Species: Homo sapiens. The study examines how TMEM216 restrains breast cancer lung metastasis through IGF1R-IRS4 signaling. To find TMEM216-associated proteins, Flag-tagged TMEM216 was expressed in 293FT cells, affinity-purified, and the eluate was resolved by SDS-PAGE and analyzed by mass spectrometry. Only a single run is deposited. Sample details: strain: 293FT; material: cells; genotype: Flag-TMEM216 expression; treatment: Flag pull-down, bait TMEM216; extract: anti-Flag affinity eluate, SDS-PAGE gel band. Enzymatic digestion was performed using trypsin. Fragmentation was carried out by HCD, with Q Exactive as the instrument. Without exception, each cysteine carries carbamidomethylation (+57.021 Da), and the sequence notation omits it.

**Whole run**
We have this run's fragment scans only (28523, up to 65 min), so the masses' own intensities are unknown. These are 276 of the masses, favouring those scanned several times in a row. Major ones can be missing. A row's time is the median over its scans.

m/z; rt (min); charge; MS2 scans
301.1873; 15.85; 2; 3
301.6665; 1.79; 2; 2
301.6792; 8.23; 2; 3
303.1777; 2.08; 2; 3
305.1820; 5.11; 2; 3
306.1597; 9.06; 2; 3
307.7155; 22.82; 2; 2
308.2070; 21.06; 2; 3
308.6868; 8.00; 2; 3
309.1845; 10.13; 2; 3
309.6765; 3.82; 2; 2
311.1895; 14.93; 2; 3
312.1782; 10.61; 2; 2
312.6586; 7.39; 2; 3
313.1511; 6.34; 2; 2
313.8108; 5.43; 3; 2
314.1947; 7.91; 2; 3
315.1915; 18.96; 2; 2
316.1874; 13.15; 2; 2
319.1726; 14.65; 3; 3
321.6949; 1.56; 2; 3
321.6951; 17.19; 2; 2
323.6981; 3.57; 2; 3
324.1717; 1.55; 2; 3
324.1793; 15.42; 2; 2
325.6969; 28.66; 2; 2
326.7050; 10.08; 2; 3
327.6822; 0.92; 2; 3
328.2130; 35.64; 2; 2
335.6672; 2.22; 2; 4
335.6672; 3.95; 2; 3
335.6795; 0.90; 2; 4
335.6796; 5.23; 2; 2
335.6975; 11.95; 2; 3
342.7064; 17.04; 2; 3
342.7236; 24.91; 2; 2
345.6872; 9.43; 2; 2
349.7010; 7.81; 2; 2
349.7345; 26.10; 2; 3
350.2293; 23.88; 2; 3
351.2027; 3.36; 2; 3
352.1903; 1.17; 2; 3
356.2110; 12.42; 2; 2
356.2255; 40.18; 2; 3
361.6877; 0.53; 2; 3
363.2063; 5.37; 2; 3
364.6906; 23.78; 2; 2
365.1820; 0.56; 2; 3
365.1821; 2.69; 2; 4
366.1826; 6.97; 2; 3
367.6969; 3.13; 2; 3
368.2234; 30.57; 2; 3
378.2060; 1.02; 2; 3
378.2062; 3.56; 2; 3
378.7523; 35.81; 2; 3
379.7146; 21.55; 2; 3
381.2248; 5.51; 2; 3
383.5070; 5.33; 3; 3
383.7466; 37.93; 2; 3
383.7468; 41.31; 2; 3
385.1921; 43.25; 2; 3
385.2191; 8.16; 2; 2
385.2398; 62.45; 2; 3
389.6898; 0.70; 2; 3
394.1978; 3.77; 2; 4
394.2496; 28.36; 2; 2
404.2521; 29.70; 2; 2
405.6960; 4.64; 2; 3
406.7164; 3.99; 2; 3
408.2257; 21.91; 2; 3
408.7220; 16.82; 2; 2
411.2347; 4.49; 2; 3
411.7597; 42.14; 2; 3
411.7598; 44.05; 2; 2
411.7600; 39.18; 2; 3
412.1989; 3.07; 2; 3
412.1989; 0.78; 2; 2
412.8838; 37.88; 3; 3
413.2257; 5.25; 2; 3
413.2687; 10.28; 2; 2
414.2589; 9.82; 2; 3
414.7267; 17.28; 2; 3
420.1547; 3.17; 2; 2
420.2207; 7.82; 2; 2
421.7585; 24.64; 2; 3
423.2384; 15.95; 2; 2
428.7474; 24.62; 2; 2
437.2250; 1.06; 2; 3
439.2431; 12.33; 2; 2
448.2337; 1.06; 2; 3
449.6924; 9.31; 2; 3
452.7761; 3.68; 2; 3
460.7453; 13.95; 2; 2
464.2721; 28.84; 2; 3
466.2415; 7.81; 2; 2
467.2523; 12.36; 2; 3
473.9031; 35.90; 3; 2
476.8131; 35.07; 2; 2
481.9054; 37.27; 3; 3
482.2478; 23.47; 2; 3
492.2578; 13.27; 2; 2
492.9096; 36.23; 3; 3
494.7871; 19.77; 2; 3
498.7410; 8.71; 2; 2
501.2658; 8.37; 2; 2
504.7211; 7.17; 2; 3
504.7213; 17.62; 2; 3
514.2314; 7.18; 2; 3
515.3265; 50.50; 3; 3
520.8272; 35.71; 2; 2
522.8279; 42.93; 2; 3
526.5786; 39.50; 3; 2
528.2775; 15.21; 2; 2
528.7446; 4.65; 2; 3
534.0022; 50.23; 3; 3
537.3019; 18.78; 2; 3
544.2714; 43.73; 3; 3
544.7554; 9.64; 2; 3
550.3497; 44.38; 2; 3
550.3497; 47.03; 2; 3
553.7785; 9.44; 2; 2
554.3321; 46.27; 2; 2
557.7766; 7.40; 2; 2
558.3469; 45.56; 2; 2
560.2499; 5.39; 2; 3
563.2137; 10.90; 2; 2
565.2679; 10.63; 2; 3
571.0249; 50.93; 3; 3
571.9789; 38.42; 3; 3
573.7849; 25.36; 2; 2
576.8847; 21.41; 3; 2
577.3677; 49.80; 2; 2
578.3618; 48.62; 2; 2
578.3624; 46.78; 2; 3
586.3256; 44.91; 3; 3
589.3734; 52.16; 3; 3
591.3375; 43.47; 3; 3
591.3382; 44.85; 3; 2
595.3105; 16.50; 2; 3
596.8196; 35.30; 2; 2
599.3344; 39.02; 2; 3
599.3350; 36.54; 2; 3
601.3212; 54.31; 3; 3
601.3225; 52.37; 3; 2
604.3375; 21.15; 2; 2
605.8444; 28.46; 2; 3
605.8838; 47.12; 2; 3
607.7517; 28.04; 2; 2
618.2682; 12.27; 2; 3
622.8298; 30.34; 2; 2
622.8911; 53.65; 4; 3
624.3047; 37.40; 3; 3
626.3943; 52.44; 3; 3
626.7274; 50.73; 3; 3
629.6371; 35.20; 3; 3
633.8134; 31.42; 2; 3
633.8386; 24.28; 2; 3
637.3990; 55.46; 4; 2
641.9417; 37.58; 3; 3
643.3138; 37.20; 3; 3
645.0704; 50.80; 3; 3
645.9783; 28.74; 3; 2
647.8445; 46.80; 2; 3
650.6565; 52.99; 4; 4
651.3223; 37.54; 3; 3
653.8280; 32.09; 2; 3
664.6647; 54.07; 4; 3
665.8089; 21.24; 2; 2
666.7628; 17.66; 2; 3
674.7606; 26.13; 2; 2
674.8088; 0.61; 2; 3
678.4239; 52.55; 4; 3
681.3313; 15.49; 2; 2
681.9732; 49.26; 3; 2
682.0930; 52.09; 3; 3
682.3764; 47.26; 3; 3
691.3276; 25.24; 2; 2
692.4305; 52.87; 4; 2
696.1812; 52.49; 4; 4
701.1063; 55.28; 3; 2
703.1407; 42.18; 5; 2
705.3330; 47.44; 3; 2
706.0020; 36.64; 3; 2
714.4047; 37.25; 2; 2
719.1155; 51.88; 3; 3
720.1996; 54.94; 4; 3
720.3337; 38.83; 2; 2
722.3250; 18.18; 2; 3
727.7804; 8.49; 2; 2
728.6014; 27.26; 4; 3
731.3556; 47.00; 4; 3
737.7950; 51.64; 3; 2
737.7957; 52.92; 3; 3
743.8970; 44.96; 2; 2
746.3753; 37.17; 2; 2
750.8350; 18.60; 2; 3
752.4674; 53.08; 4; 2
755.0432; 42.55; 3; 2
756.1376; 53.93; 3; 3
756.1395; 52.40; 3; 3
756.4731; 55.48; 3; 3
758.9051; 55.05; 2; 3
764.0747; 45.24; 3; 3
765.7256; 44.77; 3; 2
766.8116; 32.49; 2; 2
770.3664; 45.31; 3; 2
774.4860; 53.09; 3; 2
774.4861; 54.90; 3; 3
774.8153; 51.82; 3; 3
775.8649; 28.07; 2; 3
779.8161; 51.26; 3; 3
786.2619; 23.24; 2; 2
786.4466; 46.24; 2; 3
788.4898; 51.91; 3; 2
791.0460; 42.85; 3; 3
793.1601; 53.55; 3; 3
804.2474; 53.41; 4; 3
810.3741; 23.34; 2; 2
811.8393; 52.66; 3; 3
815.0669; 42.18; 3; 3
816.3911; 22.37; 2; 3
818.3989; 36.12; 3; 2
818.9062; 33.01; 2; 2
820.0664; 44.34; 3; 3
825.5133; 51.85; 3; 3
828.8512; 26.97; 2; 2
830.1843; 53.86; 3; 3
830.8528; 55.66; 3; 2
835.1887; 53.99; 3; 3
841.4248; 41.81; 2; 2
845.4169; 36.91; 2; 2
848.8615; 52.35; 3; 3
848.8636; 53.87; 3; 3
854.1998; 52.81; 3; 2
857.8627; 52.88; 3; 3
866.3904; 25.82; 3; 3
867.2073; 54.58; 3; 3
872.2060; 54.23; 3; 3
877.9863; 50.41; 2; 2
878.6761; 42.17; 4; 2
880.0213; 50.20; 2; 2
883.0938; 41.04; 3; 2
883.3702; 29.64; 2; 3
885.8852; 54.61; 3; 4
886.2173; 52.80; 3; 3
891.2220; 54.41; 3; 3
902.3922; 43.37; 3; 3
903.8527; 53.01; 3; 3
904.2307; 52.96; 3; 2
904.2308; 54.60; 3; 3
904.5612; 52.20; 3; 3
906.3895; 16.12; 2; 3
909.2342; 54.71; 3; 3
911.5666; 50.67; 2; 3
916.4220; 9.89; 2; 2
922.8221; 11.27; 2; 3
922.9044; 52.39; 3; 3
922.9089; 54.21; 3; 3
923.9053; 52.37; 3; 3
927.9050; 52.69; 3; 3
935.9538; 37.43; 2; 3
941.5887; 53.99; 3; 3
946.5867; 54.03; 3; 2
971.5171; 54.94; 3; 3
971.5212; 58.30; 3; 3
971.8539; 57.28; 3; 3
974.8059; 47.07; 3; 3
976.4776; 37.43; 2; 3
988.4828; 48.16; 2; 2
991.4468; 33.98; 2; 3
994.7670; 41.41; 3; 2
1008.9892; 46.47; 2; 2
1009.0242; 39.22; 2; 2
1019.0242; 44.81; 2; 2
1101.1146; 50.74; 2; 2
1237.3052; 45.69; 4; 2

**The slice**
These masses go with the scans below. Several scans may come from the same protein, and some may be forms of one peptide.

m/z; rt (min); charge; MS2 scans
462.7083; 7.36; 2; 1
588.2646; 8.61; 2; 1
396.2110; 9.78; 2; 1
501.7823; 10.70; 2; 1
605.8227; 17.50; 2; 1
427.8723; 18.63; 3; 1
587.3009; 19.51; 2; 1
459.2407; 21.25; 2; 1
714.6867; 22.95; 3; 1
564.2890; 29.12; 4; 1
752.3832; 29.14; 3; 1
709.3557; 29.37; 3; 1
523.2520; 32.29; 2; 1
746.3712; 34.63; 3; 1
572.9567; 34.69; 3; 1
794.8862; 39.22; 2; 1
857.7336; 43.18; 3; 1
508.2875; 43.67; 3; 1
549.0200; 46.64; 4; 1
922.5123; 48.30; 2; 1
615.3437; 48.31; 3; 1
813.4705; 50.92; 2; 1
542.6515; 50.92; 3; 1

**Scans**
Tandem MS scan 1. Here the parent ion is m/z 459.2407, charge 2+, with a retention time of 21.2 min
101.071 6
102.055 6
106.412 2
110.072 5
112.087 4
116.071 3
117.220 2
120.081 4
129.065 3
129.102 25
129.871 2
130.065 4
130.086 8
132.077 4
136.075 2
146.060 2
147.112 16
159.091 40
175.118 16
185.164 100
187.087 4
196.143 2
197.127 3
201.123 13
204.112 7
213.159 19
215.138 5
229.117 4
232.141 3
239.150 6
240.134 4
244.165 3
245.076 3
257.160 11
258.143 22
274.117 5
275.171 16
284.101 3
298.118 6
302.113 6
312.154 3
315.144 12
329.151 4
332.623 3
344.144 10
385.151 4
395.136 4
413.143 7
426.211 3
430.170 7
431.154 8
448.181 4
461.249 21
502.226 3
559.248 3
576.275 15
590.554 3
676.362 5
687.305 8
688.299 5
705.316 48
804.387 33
Assignments: 147.112 -> y1 +K | 275.171 -> y2 +Q | 461.249 -> y3 +W | 576.275 -> y4 +D | 705.316 -> y5 +E | 804.387 -> y6 +V | 213.159 -> b2 +IV | 129.102 -> y1-H2O | 130.086 -> y1-NH3 | 257.160 -> y2-H2O | 258.143 -> y2-NH3 | 559.248 -> y4-NH3 | 687.305 -> y5-H2O | 185.164 -> a2 | 201.123 -> int(VE-CO) | 229.117 -> int(VE) | 245.076 -> int(ED) | 274.117 -> int(DW-CO) | 302.113 -> int(DW) | 315.144 -> int(WQ) | 344.144 -> int(VED) | 413.143 -> int(EDW-H2O) | 430.170 -> int(DWQ) | 431.154 -> int(EDW) | 101.071 -> imm Q | 102.055 -> imm E | 159.091 -> imm W
Leading candidate: IVEDWQK (almost certain)
Source protein: Serine/threonine-protein kinase mTOR (MTOR, P42345)

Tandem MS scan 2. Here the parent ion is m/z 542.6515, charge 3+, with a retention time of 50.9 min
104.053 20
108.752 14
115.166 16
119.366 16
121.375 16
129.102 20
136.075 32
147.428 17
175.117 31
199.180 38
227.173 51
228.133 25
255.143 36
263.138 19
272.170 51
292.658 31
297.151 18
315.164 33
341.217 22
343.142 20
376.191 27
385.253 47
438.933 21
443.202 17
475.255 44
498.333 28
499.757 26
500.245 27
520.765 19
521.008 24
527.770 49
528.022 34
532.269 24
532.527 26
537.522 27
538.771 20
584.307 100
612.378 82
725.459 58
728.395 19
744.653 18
Assignments: 175.117 -> y1 +R | 272.170 -> y2 +P | 385.253 -> y3 +L | 498.333 -> y4 +L | 612.378 -> y5 +N | 725.459 -> y6 +L | 315.164 -> b3 +NSL | 255.143 -> y2-NH3 | 297.151 -> b3-H2O | 341.217 -> int(ILN) | 104.053 -> imm M
Leading candidate: NSLIQMTILNLLPR (almost certain)
Source protein: Serine/threonine-protein kinase mTOR (MTOR, P42345)

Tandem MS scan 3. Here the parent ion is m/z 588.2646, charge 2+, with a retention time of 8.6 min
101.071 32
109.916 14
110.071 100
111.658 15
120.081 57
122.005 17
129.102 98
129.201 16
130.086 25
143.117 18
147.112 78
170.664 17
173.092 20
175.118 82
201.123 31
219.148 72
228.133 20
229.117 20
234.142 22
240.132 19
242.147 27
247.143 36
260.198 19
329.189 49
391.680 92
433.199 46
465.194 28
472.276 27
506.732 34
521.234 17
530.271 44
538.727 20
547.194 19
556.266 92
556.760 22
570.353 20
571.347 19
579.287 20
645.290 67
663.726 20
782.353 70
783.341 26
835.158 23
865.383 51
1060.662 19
Assignments: 175.118 -> y1 +R | 329.189 -> y3 +PG | 530.271 -> y5 +NS | 645.290 -> y6 +D | 782.353 -> y7 +H | 391.680 -> y7^2 | 465.194 -> y8^2 +M(ox) | 538.727 -> y9^2 +F | 247.143 -> b2 +VF | 865.383 -> y8-CH4SO | 433.199 -> y8-CH4SO^2 | 506.732 -> y9-CH4SO^2 | 783.341 -> b7-CH4SO | 219.148 -> a2 | 556.266 -> prec-CH4SO^2 | 547.194 -> int(FM(ox)HD) | 110.071 -> imm H | 120.081 -> imm F
Leading candidate: VFM(ox)HDNSPGR (almost certain)
Source protein: Serine/threonine-protein kinase mTOR (MTOR, P42345)

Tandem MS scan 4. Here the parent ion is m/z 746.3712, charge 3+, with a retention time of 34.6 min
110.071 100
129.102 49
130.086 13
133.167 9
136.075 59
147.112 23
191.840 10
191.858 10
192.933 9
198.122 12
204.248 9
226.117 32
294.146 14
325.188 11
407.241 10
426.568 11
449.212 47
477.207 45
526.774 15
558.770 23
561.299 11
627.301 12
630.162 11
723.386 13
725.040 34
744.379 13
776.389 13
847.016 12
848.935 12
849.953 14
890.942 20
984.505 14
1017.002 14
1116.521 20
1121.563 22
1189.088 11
Assignments: 147.112 -> y1 +K | 294.146 -> y2 +M(ox) | 1116.521 -> y9 | 558.770 -> y9^2 | 627.301 -> y10^2 +H | 477.207 -> b4 | 984.505 -> b9 | 1121.563 -> b10 +H | 561.299 -> b10^2 | 723.386 -> b13^2 +PQV | 890.942 -> b16^2 +TYA | 129.102 -> y1-H2O | 130.086 -> y1-NH3 | 526.774 -> y9-CH4SO^2 | 449.212 -> a4 | 725.040 -> prec-CH4SO^3 | 198.122 -> int(PQ-CO) | 226.117 -> int(PQ) | 325.188 -> int(PQV) | 110.071 -> imm H | 136.075 -> imm Y
Leading candidate: (pyro)-QLDHPLPTVHPQVTYAYM(ox)K (highly likely)
Source protein: Serine/threonine-protein kinase mTOR (MTOR, P42345)

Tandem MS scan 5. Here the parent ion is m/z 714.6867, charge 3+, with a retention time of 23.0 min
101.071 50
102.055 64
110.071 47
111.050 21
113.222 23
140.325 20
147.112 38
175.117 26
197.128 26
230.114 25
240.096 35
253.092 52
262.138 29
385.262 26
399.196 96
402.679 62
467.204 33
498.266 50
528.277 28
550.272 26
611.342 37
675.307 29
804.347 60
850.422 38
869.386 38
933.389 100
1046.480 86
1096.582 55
Assignments: 147.112 -> y1 +K | 262.138 -> y2 +D | 399.196 -> y3 +H | 498.266 -> y4 +V | 611.342 -> y5 +L | 1096.582 -> y9 | 528.277 -> b4 | 675.307 -> b5 +M(ox) | 804.347 -> b6 +E | 402.679 -> b6^2 | 933.389 -> b7 +E | 467.204 -> b7^2 | 1046.480 -> b8 +I | 850.422 -> y7-NH3 | 230.114 -> int(TQ) | 253.092 -> int(HD) | 101.071 -> imm Q | 102.055 -> imm E | 110.071 -> imm H
Leading candidate: LREEM(ox)EEITQQQLVHDK (almost certain)
Source protein: Serine/threonine-protein kinase mTOR (MTOR, P42345)

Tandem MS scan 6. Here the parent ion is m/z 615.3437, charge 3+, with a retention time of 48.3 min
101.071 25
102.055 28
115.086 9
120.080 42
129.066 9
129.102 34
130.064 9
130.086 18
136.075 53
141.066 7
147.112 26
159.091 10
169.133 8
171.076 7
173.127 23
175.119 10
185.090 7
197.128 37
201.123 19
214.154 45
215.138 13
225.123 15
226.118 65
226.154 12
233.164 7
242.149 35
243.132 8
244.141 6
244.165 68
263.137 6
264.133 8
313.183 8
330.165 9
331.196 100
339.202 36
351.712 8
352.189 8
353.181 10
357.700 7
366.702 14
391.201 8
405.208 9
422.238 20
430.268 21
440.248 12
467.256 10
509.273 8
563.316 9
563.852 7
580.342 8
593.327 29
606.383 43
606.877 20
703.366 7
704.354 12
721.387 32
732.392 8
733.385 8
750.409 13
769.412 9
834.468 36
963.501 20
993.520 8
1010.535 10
Assignments: 147.112 -> y1 +K | 244.165 -> y2 +P | 331.196 -> y3 +S | 430.268 -> y4 +V | 593.327 -> y5 +Y | 721.387 -> y6 +Q | 834.468 -> y7 +L | 963.501 -> y8 +E | 242.149 -> b2 +QL | 339.202 -> b3 +P | 467.256 -> b4 +Q | 580.342 -> b5 +L | 1010.535 -> b9 | 129.102 -> y1-H2O | 130.086 -> y1-NH3 | 226.154 -> y2-H2O | 313.183 -> y3-H2O | 703.366 -> y6-H2O | 704.354 -> y6-NH3 | 352.189 -> y6-H2O^2 | 225.123 -> b2-NH3 | 563.316 -> b5-NH3 | 750.409 -> b7-H2O | 993.520 -> b9-NH3 | 101.071 -> a1 | 214.154 -> a2 | 173.127 -> int(SL-CO) | 185.090 -> int(SP) | 197.128 -> int(LT-H2O) | 201.123 -> int(SL) | 215.138 -> int(LT) | 226.118 -> int(PQ) | 243.132 -> int(LE) | 263.137 -> int(YV) | 330.165 -> int(SLE) | 405.208 -> int(LQY) | 440.248 -> int(PQLT) | 102.055 -> imm E | 136.075 -> imm Y
Leading candidate: QLPQLTSLELQYVSPK (almost certain)
Source protein: Serine/threonine-protein kinase mTOR (MTOR, P42345)

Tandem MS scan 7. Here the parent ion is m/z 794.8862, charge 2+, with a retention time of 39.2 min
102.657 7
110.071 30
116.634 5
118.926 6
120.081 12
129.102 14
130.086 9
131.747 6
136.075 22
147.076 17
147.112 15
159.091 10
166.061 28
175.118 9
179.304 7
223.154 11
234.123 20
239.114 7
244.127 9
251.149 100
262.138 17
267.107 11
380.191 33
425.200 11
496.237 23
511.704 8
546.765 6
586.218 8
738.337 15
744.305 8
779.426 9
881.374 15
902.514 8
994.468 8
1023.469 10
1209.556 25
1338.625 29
Assignments: 147.112 -> y1 +K | 262.138 -> y2 +D | 425.200 -> y3 +Y | 496.237 -> y4 +A | 779.426 -> y7 +ALV | 1338.625 -> y11 | 738.337 -> y12^2 +H | 251.149 -> b2 +LH | 380.191 -> b3 +E | 881.374 -> b7 | 994.468 -> b8 +L | 129.102 -> y1-H2O | 130.086 -> y1-NH3 | 244.127 -> y2-H2O | 223.154 -> a2 | 239.114 -> int(HE-CO) | 267.107 -> int(HE) | 110.071 -> imm H | 136.075 -> imm Y | 159.091 -> imm W
Leading candidate: LHEWEDALVAYDK (almost certain)
Source protein: Serine/threonine-protein kinase mTOR (MTOR, P42345)

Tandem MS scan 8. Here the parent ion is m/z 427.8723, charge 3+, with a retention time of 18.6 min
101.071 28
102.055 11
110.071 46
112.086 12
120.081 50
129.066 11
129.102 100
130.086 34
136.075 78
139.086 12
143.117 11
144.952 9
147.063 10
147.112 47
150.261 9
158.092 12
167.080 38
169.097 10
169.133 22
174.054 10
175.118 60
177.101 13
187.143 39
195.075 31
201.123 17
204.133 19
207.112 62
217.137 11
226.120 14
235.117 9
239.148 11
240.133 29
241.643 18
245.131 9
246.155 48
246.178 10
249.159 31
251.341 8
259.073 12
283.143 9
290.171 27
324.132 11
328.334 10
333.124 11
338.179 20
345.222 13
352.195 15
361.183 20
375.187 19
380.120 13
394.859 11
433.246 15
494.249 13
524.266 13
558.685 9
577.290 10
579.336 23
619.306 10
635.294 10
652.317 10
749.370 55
Assignments: 175.118 -> y1 +R | 338.179 -> y2 +Y | 524.266 -> y3 +W | 652.317 -> y4 +Q | 749.370 -> y5 +P | 375.187 -> y5^2 | 158.092 -> y1-NH3 | 635.294 -> y4-NH3 | 259.073 -> b2-H2O | 102.055 -> a1 | 101.071 -> imm Q | 112.086 -> imm R-NH3 | 136.075 -> imm Y
Leading candidate: EM(ox)QKPQWYR (almost certain)
Source protein: Serine/threonine-protein kinase mTOR (MTOR, P42345)

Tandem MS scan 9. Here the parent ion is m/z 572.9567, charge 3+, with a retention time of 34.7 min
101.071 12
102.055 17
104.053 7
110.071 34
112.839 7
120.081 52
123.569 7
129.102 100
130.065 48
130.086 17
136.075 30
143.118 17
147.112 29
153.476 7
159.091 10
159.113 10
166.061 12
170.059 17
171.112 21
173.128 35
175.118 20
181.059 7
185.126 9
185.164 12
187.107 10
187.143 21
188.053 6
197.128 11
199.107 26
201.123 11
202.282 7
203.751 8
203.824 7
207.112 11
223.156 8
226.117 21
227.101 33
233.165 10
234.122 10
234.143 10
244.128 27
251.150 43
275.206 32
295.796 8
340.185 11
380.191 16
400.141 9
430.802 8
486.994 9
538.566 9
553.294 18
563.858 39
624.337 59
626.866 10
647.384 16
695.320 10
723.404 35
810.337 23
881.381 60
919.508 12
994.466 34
Relative to scan 7, the neutral mass is about 128.09 Da heavier. Recurring here: scan 7's b2, b3, b7, b8 and y1. Moved by the same mass: scan 7's y3 to 553.294 (y4 here), y4 to 624.337 (y5 here).
Assignments: 147.112 -> y1 +K | 275.206 -> y2 +K | 553.294 -> y4 +YD | 624.337 -> y5 +A | 723.404 -> y6 +V | 251.150 -> b2 +LH | 380.191 -> b3 +E | 695.320 -> b5 +WE | 810.337 -> b6 +D | 881.381 -> b7 +A | 994.466 -> b8 +L | 129.102 -> y1-H2O | 130.086 -> y1-NH3 | 187.107 -> y3-NH3^2 | 223.156 -> a2 | 102.055 -> imm E | 110.071 -> imm H | 136.075 -> imm Y | 159.091 -> imm W
Leading candidate: LHEWEDALVAYDKK (almost certain)
Source protein: Serine/threonine-protein kinase mTOR (MTOR, P42345)

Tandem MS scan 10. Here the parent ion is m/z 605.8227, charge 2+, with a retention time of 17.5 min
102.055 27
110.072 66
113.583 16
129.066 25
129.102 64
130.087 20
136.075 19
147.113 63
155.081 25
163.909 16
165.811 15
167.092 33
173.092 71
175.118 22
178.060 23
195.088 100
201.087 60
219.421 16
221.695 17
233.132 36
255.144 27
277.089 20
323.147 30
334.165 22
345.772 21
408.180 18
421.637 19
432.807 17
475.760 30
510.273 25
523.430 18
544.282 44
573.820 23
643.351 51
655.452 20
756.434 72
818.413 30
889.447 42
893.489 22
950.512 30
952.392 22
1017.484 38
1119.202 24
Assignments: 175.118 -> y1 +R | 544.282 -> y5 | 643.351 -> y6 +V | 756.434 -> y7 +L | 893.489 -> y8 +H | 950.512 -> y9 +G | 475.760 -> y9^2 | 255.144 -> y2-NH3 | 233.132 -> a2 | 573.820 -> prec-CH4SO^2 | 110.072 -> imm H
Leading candidate: M(ox)LGHLVSNAPR (almost certain)
Source protein: Serine/threonine-protein kinase mTOR (MTOR, P42345)

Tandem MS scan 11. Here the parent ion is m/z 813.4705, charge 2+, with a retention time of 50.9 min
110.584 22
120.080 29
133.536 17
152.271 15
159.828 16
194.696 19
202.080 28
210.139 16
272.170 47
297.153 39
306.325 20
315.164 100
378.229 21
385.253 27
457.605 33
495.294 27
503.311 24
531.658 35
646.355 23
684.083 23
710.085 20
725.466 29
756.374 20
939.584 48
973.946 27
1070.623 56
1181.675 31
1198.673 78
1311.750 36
The same neutral mass as scan 2, in a different charge state and at about the same time. The peaks in common include scan 2's b3, y2, y3 and y6.
Assignments: 272.170 -> y2 +PR | 385.253 -> y3 +L | 725.466 -> y6 +LNL | 939.584 -> y8 +TI | 1070.623 -> y9 +M | 1198.673 -> y10 +Q | 1311.750 -> y11 +I | 202.080 -> b2 +NS | 315.164 -> b3 +L | 1181.675 -> y10-NH3 | 297.153 -> b3-H2O
Leading candidate: NSLIQMTILNLLPR (almost certain)
Source protein: Serine/threonine-protein kinase mTOR (MTOR, P42345)

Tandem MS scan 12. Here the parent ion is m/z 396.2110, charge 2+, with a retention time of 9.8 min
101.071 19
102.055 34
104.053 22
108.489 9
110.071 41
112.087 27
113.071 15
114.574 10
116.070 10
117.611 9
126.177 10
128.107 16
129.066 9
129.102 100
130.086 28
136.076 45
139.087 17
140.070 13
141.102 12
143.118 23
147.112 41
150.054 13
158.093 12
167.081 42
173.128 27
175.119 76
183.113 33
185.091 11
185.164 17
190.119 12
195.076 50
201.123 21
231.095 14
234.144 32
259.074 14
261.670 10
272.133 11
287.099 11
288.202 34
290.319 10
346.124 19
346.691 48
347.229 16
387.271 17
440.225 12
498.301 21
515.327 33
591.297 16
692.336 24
Assignments: 147.112 -> y1 +K | 234.144 -> y2 +S | 347.229 -> y3 +L | 591.297 -> y5 +ED | 201.123 -> b2 +VT | 129.102 -> y1-H2O | 130.086 -> y1-NH3 | 183.113 -> b2-H2O | 173.128 -> a2 | 346.124 -> int(TED) | 102.055 -> imm E
Leading candidate: VTEDLSK (highly likely)
Source protein: Serine/threonine-protein kinase mTOR (MTOR, P42345)

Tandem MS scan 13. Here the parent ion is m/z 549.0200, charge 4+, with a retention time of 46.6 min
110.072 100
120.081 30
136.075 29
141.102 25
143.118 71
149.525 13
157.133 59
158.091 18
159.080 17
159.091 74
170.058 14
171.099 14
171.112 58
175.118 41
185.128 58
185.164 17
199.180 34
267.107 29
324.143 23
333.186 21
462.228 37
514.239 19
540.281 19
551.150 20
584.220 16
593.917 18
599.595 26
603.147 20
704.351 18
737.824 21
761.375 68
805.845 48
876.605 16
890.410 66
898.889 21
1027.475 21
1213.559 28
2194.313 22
Assignments: 175.118 -> y1 +R | 333.186 -> y3 +AS | 462.228 -> y4 +E | 704.351 -> y6 +LE | 761.375 -> y7 +G | 890.410 -> y8 +E | 1027.475 -> y9 +H | 514.239 -> y9^2 | 1213.559 -> y10 +W | 805.845 -> y13^2 +HEM | 898.889 -> y14^2 +W | 599.595 -> y14^3 | 171.112 -> b2 +VA | 158.091 -> y1-NH3 | 143.118 -> a2 | 157.133 -> int(AI-CO) | 185.128 -> int(AI) | 267.107 -> int(HE) | 324.143 -> int(WH) | 110.072 -> imm H | 159.091 -> imm W
Leading candidate: VAILWHEMWHEGLEEASR (almost certain)
Source protein: Serine/threonine-protein kinase mTOR (MTOR, P42345)

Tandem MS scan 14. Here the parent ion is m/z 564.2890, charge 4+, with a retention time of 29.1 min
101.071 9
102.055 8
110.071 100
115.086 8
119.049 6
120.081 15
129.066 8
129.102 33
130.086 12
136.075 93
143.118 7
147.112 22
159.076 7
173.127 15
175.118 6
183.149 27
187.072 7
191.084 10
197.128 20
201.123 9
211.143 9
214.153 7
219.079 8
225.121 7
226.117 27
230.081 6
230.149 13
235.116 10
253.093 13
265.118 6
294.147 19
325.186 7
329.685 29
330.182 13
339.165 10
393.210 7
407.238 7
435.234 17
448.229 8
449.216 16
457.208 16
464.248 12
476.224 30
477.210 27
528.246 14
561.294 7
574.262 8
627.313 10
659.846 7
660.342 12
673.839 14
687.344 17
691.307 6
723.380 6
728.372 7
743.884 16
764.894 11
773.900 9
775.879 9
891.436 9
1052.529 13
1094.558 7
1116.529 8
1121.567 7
Compared with scan 4, the neutral mass is about 17.04 Da heavier. Shared peaks include scan 4's y1, y2, y9 and y10^2.
Assignments: 147.112 -> y1 +K | 294.147 -> y2 +M(ox) | 457.208 -> y3 +Y | 528.246 -> y4 +A | 691.307 -> y5 +Y | 891.436 -> y7 +VT | 1116.529 -> y9 +PQ | 627.313 -> y10^2 +H | 775.879 -> y13^2 +PTV | 129.102 -> y1-H2O | 130.086 -> y1-NH3 | 230.149 -> y2-CH4SO | 393.210 -> y3-CH4SO | 464.248 -> y4-CH4SO | 1052.529 -> y9-CH4SO | 743.884 -> y13-CH4SO^2 | 225.121 -> b2-NH3 | 339.165 -> b3-H2O | 476.224 -> b4-H2O | 477.210 -> b4-NH3 | 574.262 -> b5-NH3 | 687.344 -> b6-NH3 | 1121.567 -> b10-NH3 | 561.294 -> b10-NH3^2 | 673.839 -> b12-NH3^2 | 723.380 -> b13-NH3^2 | 773.900 -> b14-NH3^2 | 101.071 -> a1 | 214.153 -> a2 | 173.127 -> int(TV-CO) | 183.149 -> int(PL-CO) | 201.123 -> int(TV) | 211.143 -> int(PL) | 226.117 -> int(PQ) | 235.116 -> int(HP) | 253.093 -> int(DH) | 265.118 -> int(TY) | 325.186 -> int(PQV) | 435.234 -> int(PTVH) | 660.342 -> int(PTVHPQ) | 110.071 -> imm H | 136.075 -> imm Y
Leading candidate: QLDHPLPTVHPQVTYAYM(ox)K (almost certain)
Source protein: Serine/threonine-protein kinase mTOR (MTOR, P42345)

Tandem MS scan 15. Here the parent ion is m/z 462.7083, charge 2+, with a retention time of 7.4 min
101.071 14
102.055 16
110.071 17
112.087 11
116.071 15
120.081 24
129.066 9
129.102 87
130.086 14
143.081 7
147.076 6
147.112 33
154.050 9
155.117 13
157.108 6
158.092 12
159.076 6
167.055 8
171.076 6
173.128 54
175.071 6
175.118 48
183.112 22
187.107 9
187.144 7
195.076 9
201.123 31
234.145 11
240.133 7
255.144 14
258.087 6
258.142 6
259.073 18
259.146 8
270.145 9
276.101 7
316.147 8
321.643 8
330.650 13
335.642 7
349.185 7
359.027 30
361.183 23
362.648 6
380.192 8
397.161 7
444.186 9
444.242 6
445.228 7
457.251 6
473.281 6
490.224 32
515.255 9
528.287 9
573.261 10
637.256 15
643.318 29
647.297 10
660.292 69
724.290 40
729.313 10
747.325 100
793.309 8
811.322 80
Assignments: 175.118 -> y1 +R | 361.183 -> y3 +GE | 490.224 -> y4 +E | 637.256 -> y5 +M(ox) | 724.290 -> y6 +S | 362.648 -> y6^2 | 811.322 -> y7 +S | 201.123 -> b2 +IS | 157.108 -> y1-H2O | 158.092 -> y1-NH3 | 573.261 -> y5-CH4SO | 660.292 -> y6-CH4SO | 330.650 -> y6-CH4SO^2 | 747.325 -> y7-CH4SO | 793.309 -> y7-H2O | 397.161 -> y7-H2O^2 | 183.112 -> b2-H2O | 270.145 -> b3-H2O | 173.128 -> a2 | 102.055 -> imm E | 112.087 -> imm R-NH3
Leading candidate: ISSM(ox)EGER (almost certain)
Source protein: Serine/threonine-protein kinase mTOR (MTOR, P42345)

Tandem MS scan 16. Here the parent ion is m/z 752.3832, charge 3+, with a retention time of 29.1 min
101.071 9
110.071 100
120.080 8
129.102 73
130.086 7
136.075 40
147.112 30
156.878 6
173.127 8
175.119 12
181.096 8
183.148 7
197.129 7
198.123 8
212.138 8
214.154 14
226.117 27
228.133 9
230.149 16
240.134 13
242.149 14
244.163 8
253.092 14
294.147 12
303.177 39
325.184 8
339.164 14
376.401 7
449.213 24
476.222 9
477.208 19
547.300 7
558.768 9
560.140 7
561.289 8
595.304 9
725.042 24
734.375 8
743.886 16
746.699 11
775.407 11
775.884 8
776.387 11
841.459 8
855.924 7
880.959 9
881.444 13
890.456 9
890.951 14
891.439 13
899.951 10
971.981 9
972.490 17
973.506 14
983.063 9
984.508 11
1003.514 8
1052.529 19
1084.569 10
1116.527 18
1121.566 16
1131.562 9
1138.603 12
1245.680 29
Assignments: 147.112 -> y1 +K | 294.147 -> y2 +M(ox) | 891.439 -> y7 | 1116.527 -> y9 +PQ | 558.768 -> y9^2 | 775.884 -> y13^2 | 880.959 -> y15^2 +PL | 242.149 -> b2 +QL | 1138.603 -> b10 | 129.102 -> y1-H2O | 130.086 -> y1-NH3 | 230.149 -> y2-CH4SO | 743.886 -> y13-CH4SO^2 | 339.164 -> b3-H2O | 476.222 -> b4-H2O | 477.208 -> b4-NH3 | 984.508 -> b9-NH3 | 1121.566 -> b10-NH3 | 561.289 -> b10-NH3^2 | 890.456 -> b16-H2O^2 | 890.951 -> b16-NH3^2 | 971.981 -> b17-H2O^2 | 972.490 -> b17-NH3^2 | 101.071 -> a1 | 214.154 -> a2 | 198.123 -> int(PQ-CO) | 226.117 -> int(PQ) | 228.133 -> int(QV) | 253.092 -> int(DH) | 325.184 -> int(PQV) | 110.071 -> imm H | 136.075 -> imm Y | 776.387 -> y13^2 M+1
Leading candidate: QLDHPLPTVHPQVTYAYM(ox)K with an M+1 precursor (highly likely)
Source protein: Serine/threonine-protein kinase mTOR (MTOR, P42345)

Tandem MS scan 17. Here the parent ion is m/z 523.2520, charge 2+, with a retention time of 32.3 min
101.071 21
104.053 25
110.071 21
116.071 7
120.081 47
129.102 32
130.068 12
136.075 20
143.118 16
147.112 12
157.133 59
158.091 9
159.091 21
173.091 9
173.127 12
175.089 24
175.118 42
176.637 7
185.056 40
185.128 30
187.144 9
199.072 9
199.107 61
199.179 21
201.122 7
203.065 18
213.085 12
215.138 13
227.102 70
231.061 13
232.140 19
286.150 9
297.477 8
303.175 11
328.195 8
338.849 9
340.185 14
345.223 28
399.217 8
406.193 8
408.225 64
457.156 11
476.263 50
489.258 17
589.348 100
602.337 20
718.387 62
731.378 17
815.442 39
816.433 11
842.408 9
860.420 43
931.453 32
Assignments: 175.118 -> y1 +R | 232.140 -> y2 +G | 345.223 -> y3 +L | 476.263 -> y4 +M | 589.348 -> y5 +L | 718.387 -> y6 +E | 815.442 -> y7 +P | 408.225 -> y7^2 | 231.061 -> b2 +DD | 457.156 -> b4 +PE | 158.091 -> y1-NH3 | 328.195 -> y3-NH3 | 399.217 -> y7-H2O^2 | 203.065 -> a2 | 340.185 -> int(PEL) | 104.053 -> imm M
Leading candidate: DDPELMLGR (almost certain)
Source protein: Serine/threonine-protein kinase mTOR (MTOR, P42345)

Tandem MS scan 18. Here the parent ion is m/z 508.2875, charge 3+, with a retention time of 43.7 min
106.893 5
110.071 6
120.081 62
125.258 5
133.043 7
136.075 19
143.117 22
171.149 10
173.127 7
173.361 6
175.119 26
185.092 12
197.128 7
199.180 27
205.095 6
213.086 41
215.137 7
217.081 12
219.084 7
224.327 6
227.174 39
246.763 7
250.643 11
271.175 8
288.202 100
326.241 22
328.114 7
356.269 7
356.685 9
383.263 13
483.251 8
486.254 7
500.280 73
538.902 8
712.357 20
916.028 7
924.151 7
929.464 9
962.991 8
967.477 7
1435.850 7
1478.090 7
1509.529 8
Assignments: 175.119 -> y1 +R | 288.202 -> y2 +I | 500.280 -> y4 +PD | 250.643 -> y4^2 | 712.357 -> y6 +PD | 356.685 -> y6^2 | 227.174 -> b2 +LL | 326.241 -> b3 +V | 271.175 -> y2-NH3 | 483.251 -> y4-NH3 | 199.180 -> a2 | 185.092 -> int(DP-CO) | 197.128 -> int(IT-H2O) | 213.086 -> int(DP) | 215.137 -> int(IT) | 217.081 -> int(TD) | 328.114 -> int(DPD)
Leading candidate: LLVVGITDPDPDIR (highly likely)
Source protein: Serine/threonine-protein kinase mTOR (MTOR, P42345)

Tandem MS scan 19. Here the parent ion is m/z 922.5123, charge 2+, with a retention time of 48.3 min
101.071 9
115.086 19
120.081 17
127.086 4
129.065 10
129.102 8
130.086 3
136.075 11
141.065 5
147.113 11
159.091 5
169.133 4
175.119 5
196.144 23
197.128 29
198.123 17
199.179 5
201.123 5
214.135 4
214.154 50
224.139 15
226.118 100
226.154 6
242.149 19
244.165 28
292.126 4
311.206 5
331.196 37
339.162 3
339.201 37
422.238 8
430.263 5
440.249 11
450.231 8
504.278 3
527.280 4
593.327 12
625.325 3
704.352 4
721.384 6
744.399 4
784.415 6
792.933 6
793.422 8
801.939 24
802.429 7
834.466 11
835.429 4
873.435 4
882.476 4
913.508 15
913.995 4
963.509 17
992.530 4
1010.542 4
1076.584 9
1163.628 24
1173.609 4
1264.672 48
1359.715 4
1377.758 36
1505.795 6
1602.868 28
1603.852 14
The same neutral mass as scan 6, in a different charge state and at about the same time. The peaks in common include that scan's y1, y2, y3, y4, y5, y6, y7 and y8.
Assignments: 147.113 -> y1 +K | 244.165 -> y2 +P | 331.196 -> y3 +S | 430.263 -> y4 +V | 593.327 -> y5 +Y | 721.384 -> y6 +Q | 834.466 -> y7 +L | 963.509 -> y8 +E | 1076.584 -> y9 +L | 1163.628 -> y10 +S | 1264.672 -> y11 +T | 1377.758 -> y12 +L | 1602.868 -> y14 +PQ | 801.939 -> y14^2 | 242.149 -> b2 +QL | 339.201 -> b3 +P | 1010.542 -> b9 | 129.102 -> y1-H2O | 130.086 -> y1-NH3 | 226.154 -> y2-H2O | 704.352 -> y6-NH3 | 744.399 -> y13-H2O^2 | 792.933 -> y14-H2O^2 | 793.422 -> y14-NH3^2 | 224.139 -> b2-H2O | 450.231 -> b4-NH3 | 992.530 -> b9-H2O | 101.071 -> a1 | 214.154 -> a2 | 311.206 -> a3 | 913.508 -> prec-H2O^2 | 913.995 -> prec-NH3^2 | 198.123 -> int(PQ-CO) | 201.123 -> int(SL) | 226.118 -> int(PQ) | 292.126 -> int(QY) | 440.249 -> int(PQLT) | 504.278 -> int(LQYV) | 527.280 -> int(PQLTS) | 136.075 -> imm Y
Leading candidate: QLPQLTSLELQYVSPK (almost certain)
Source protein: Serine/threonine-protein kinase mTOR (MTOR, P42345)

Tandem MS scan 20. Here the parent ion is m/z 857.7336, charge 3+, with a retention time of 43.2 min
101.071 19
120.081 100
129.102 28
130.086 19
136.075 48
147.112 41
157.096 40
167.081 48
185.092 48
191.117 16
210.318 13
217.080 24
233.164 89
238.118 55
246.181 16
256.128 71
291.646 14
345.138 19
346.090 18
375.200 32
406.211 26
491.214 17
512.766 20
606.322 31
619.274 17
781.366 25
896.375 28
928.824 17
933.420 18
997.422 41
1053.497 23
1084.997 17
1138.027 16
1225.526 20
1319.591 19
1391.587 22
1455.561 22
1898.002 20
Assignments: 147.112 -> y1 +K | 246.181 -> y2 +V | 406.211 -> y3 +C | 606.322 -> y5 +LS | 1084.997 -> y18^2 | 185.092 -> b2 +PS | 256.128 -> b3 +A | 619.274 -> b6 +FTD | 129.102 -> y1-H2O | 130.086 -> y1-NH3 | 167.081 -> b2-H2O | 238.118 -> b3-H2O | 157.096 -> a2 | 217.080 -> int(TD) | 345.138 -> int(DTQ) | 101.071 -> imm Q | 120.081 -> imm F | 136.075 -> imm Y
Leading candidate: PSAFTDTQYLQDTM(ox)NHVLSCVK (highly likely)
Source protein: Serine/threonine-protein kinase mTOR (MTOR, P42345)

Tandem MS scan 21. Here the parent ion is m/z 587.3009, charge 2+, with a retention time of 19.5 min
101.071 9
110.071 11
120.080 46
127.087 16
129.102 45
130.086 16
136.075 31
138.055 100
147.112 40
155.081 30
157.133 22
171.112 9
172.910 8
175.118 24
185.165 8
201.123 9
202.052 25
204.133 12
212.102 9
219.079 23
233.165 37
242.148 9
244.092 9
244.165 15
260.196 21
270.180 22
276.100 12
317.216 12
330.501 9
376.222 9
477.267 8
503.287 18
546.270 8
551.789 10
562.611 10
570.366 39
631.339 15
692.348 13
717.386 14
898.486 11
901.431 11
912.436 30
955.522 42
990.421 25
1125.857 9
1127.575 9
Assignments: 147.112 -> y1 +K | 260.196 -> y2 +I | 503.287 -> y4 +QD | 631.339 -> y5 +Q | 898.486 -> y8 +PGI | 955.522 -> y9 +G | 219.079 -> b2 +AM(ox) | 276.100 -> b3 +G | 129.102 -> y1-H2O | 130.086 -> y1-NH3 | 155.081 -> b2-CH4SO | 212.102 -> b3-CH4SO | 101.071 -> imm Q
Leading candidate: AM(ox)GPGIQQDIK (almost certain)
Source protein: Serine/threonine-protein kinase mTOR (MTOR, P42345)

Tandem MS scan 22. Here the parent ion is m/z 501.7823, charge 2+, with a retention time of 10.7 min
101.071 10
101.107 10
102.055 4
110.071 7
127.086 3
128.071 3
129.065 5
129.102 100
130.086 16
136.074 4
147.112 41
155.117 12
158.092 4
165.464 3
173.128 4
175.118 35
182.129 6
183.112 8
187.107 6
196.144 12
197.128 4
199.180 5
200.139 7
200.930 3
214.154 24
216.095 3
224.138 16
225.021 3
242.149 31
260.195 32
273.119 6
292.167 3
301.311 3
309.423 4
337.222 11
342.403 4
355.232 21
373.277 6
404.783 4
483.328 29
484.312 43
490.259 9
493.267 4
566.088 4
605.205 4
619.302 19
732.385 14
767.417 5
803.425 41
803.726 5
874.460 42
Assignments: 175.118 -> y1 +R | 490.259 -> y4 +TVD | 619.302 -> y5 +E | 732.385 -> y6 +L | 803.425 -> y7 +A | 874.460 -> y8 +A | 200.139 -> b2 +KA | 158.092 -> y1-NH3 | 273.119 -> y2-NH3 | 182.129 -> b2-H2O | 183.112 -> b2-NH3 | 101.107 -> a1 | 493.267 -> prec-NH3^2 | 102.055 -> imm E
Leading candidate: KAALETVDR (almost certain)
Source protein: Serine/threonine-protein kinase mTOR (MTOR, P42345)

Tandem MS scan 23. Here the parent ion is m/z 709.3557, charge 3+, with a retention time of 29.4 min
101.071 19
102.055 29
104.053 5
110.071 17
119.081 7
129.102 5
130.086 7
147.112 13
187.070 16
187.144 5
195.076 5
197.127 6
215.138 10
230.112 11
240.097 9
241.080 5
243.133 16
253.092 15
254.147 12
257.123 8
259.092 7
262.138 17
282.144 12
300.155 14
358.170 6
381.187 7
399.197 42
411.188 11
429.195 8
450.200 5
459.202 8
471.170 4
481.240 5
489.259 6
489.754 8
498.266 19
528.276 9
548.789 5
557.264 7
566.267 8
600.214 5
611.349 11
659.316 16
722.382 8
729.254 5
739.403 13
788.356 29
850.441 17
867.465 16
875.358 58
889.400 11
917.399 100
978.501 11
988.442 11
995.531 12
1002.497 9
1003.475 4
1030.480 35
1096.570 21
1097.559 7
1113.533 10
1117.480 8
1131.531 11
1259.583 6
Compared with scan 5, this peptide measures about 15.99 Da lighter. The peaks in common include that scan's b4, y1, y2, y3, y4, y5 and y9. Shifted by that mass, divided by the ion's charge: that scan's b5 to 659.316, b6 to 788.356, b7 to 917.399, b7^2 to 459.202, b8 to 1030.480.
Assignments: 147.112 -> y1 +K | 262.138 -> y2 +D | 399.197 -> y3 +H | 498.266 -> y4 +V | 611.349 -> y5 +L | 739.403 -> y6 +Q | 867.465 -> y7 +Q | 995.531 -> y8 +Q | 1096.570 -> y9 +T | 548.789 -> y9^2 | 528.276 -> b4 | 659.316 -> b5 +M | 788.356 -> b6 +E | 917.399 -> b7 +E | 459.202 -> b7^2 | 1030.480 -> b8 +I | 1131.531 -> b9 +T | 566.267 -> b9^2 | 1259.583 -> b10 +Q | 129.102 -> y1-H2O | 130.086 -> y1-NH3 | 381.187 -> y3-H2O | 481.240 -> y4-NH3 | 722.382 -> y6-NH3 | 850.441 -> y7-NH3 | 978.501 -> y8-NH3 | 489.259 -> y8-H2O^2 | 489.754 -> y8-NH3^2 | 450.200 -> b7-H2O^2 | 557.264 -> b9-H2O^2 | 889.400 -> a7 | 187.144 -> int(IT-CO) | 197.127 -> int(IT-H2O) | 215.138 -> int(IT) | 230.112 -> int(TQ) | 241.080 -> int(EE-H2O) | 243.133 -> int(EI) | 253.092 -> int(HD) | 257.123 -> int(QQ) | 259.092 -> int(EE) | 358.170 -> int(TQQ) | 101.071 -> imm Q | 102.055 -> imm E | 104.053 -> imm M | 110.071 -> imm H
Leading candidate: LREEMEEITQQQLVHDK (almost certain)
Source protein: Serine/threonine-protein kinase mTOR (MTOR, P42345)
Another precursor seems to contribute: EGLELPEDEEEK, charge 2, m/z 708.82; its peaks: 187.070 -> b2 | 300.155 -> b3 | 429.195 -> b4 | 875.358 -> y7 | 988.442 -> y8 | 1117.480 -> y9

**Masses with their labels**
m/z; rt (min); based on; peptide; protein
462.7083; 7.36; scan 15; ISSM(ox)EGER; MTOR
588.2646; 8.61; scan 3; VFM(ox)HDNSPGR; MTOR
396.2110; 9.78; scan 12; VTEDLSK; MTOR
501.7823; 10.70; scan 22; KAALETVDR; MTOR
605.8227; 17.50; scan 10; M(ox)LGHLVSNAPR; MTOR
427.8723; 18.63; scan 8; EM(ox)QKPQWYR; MTOR
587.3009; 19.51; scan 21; AM(ox)GPGIQQDIK; MTOR
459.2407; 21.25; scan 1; IVEDWQK; MTOR
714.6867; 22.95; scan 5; LREEM(ox)EEITQQQLVHDK; MTOR
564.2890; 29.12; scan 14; QLDHPLPTVHPQVTYAYM(ox)K; MTOR
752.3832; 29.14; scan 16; QLDHPLPTVHPQVTYAYM(ox)K with an M+1 precursor; MTOR
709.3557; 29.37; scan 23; LREEMEEITQQQLVHDK; MTOR
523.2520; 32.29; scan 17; DDPELMLGR; MTOR
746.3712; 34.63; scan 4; (pyro)-QLDHPLPTVHPQVTYAYM(ox)K; MTOR
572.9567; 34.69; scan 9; LHEWEDALVAYDKK; MTOR
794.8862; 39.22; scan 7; LHEWEDALVAYDK; MTOR
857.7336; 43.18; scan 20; PSAFTDTQYLQDTM(ox)NHVLSCVK; MTOR
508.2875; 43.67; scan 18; LLVVGITDPDPDIR; MTOR
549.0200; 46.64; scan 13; VAILWHEMWHEGLEEASR; MTOR
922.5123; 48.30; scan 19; QLPQLTSLELQYVSPK; MTOR
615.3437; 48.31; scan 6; QLPQLTSLELQYVSPK; MTOR
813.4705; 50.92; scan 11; NSLIQMTILNLLPR; MTOR
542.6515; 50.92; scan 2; NSLIQMTILNLLPR; MTOR

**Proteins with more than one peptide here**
- Scans 1, 2, 3, 4, 5, 6, 7, 8, 9, 10, 11, 12, 13, 14, 15, 16, 17, 18, 19, 20, 21, 22 and 23: 18 peptides of Serine/threonine-protein kinase mTOR (MTOR, P42345). These scans cover residues 227-235, 274-298, 385-398, 404-425, 492-502, 659-672, 756-766, 1081-1090, 1133-1141, 1453-1466, 1472-1480, 1629-1635, 1684-1702, 1869-1875, 2019-2036 and 2114-2129 of its 2549 residues.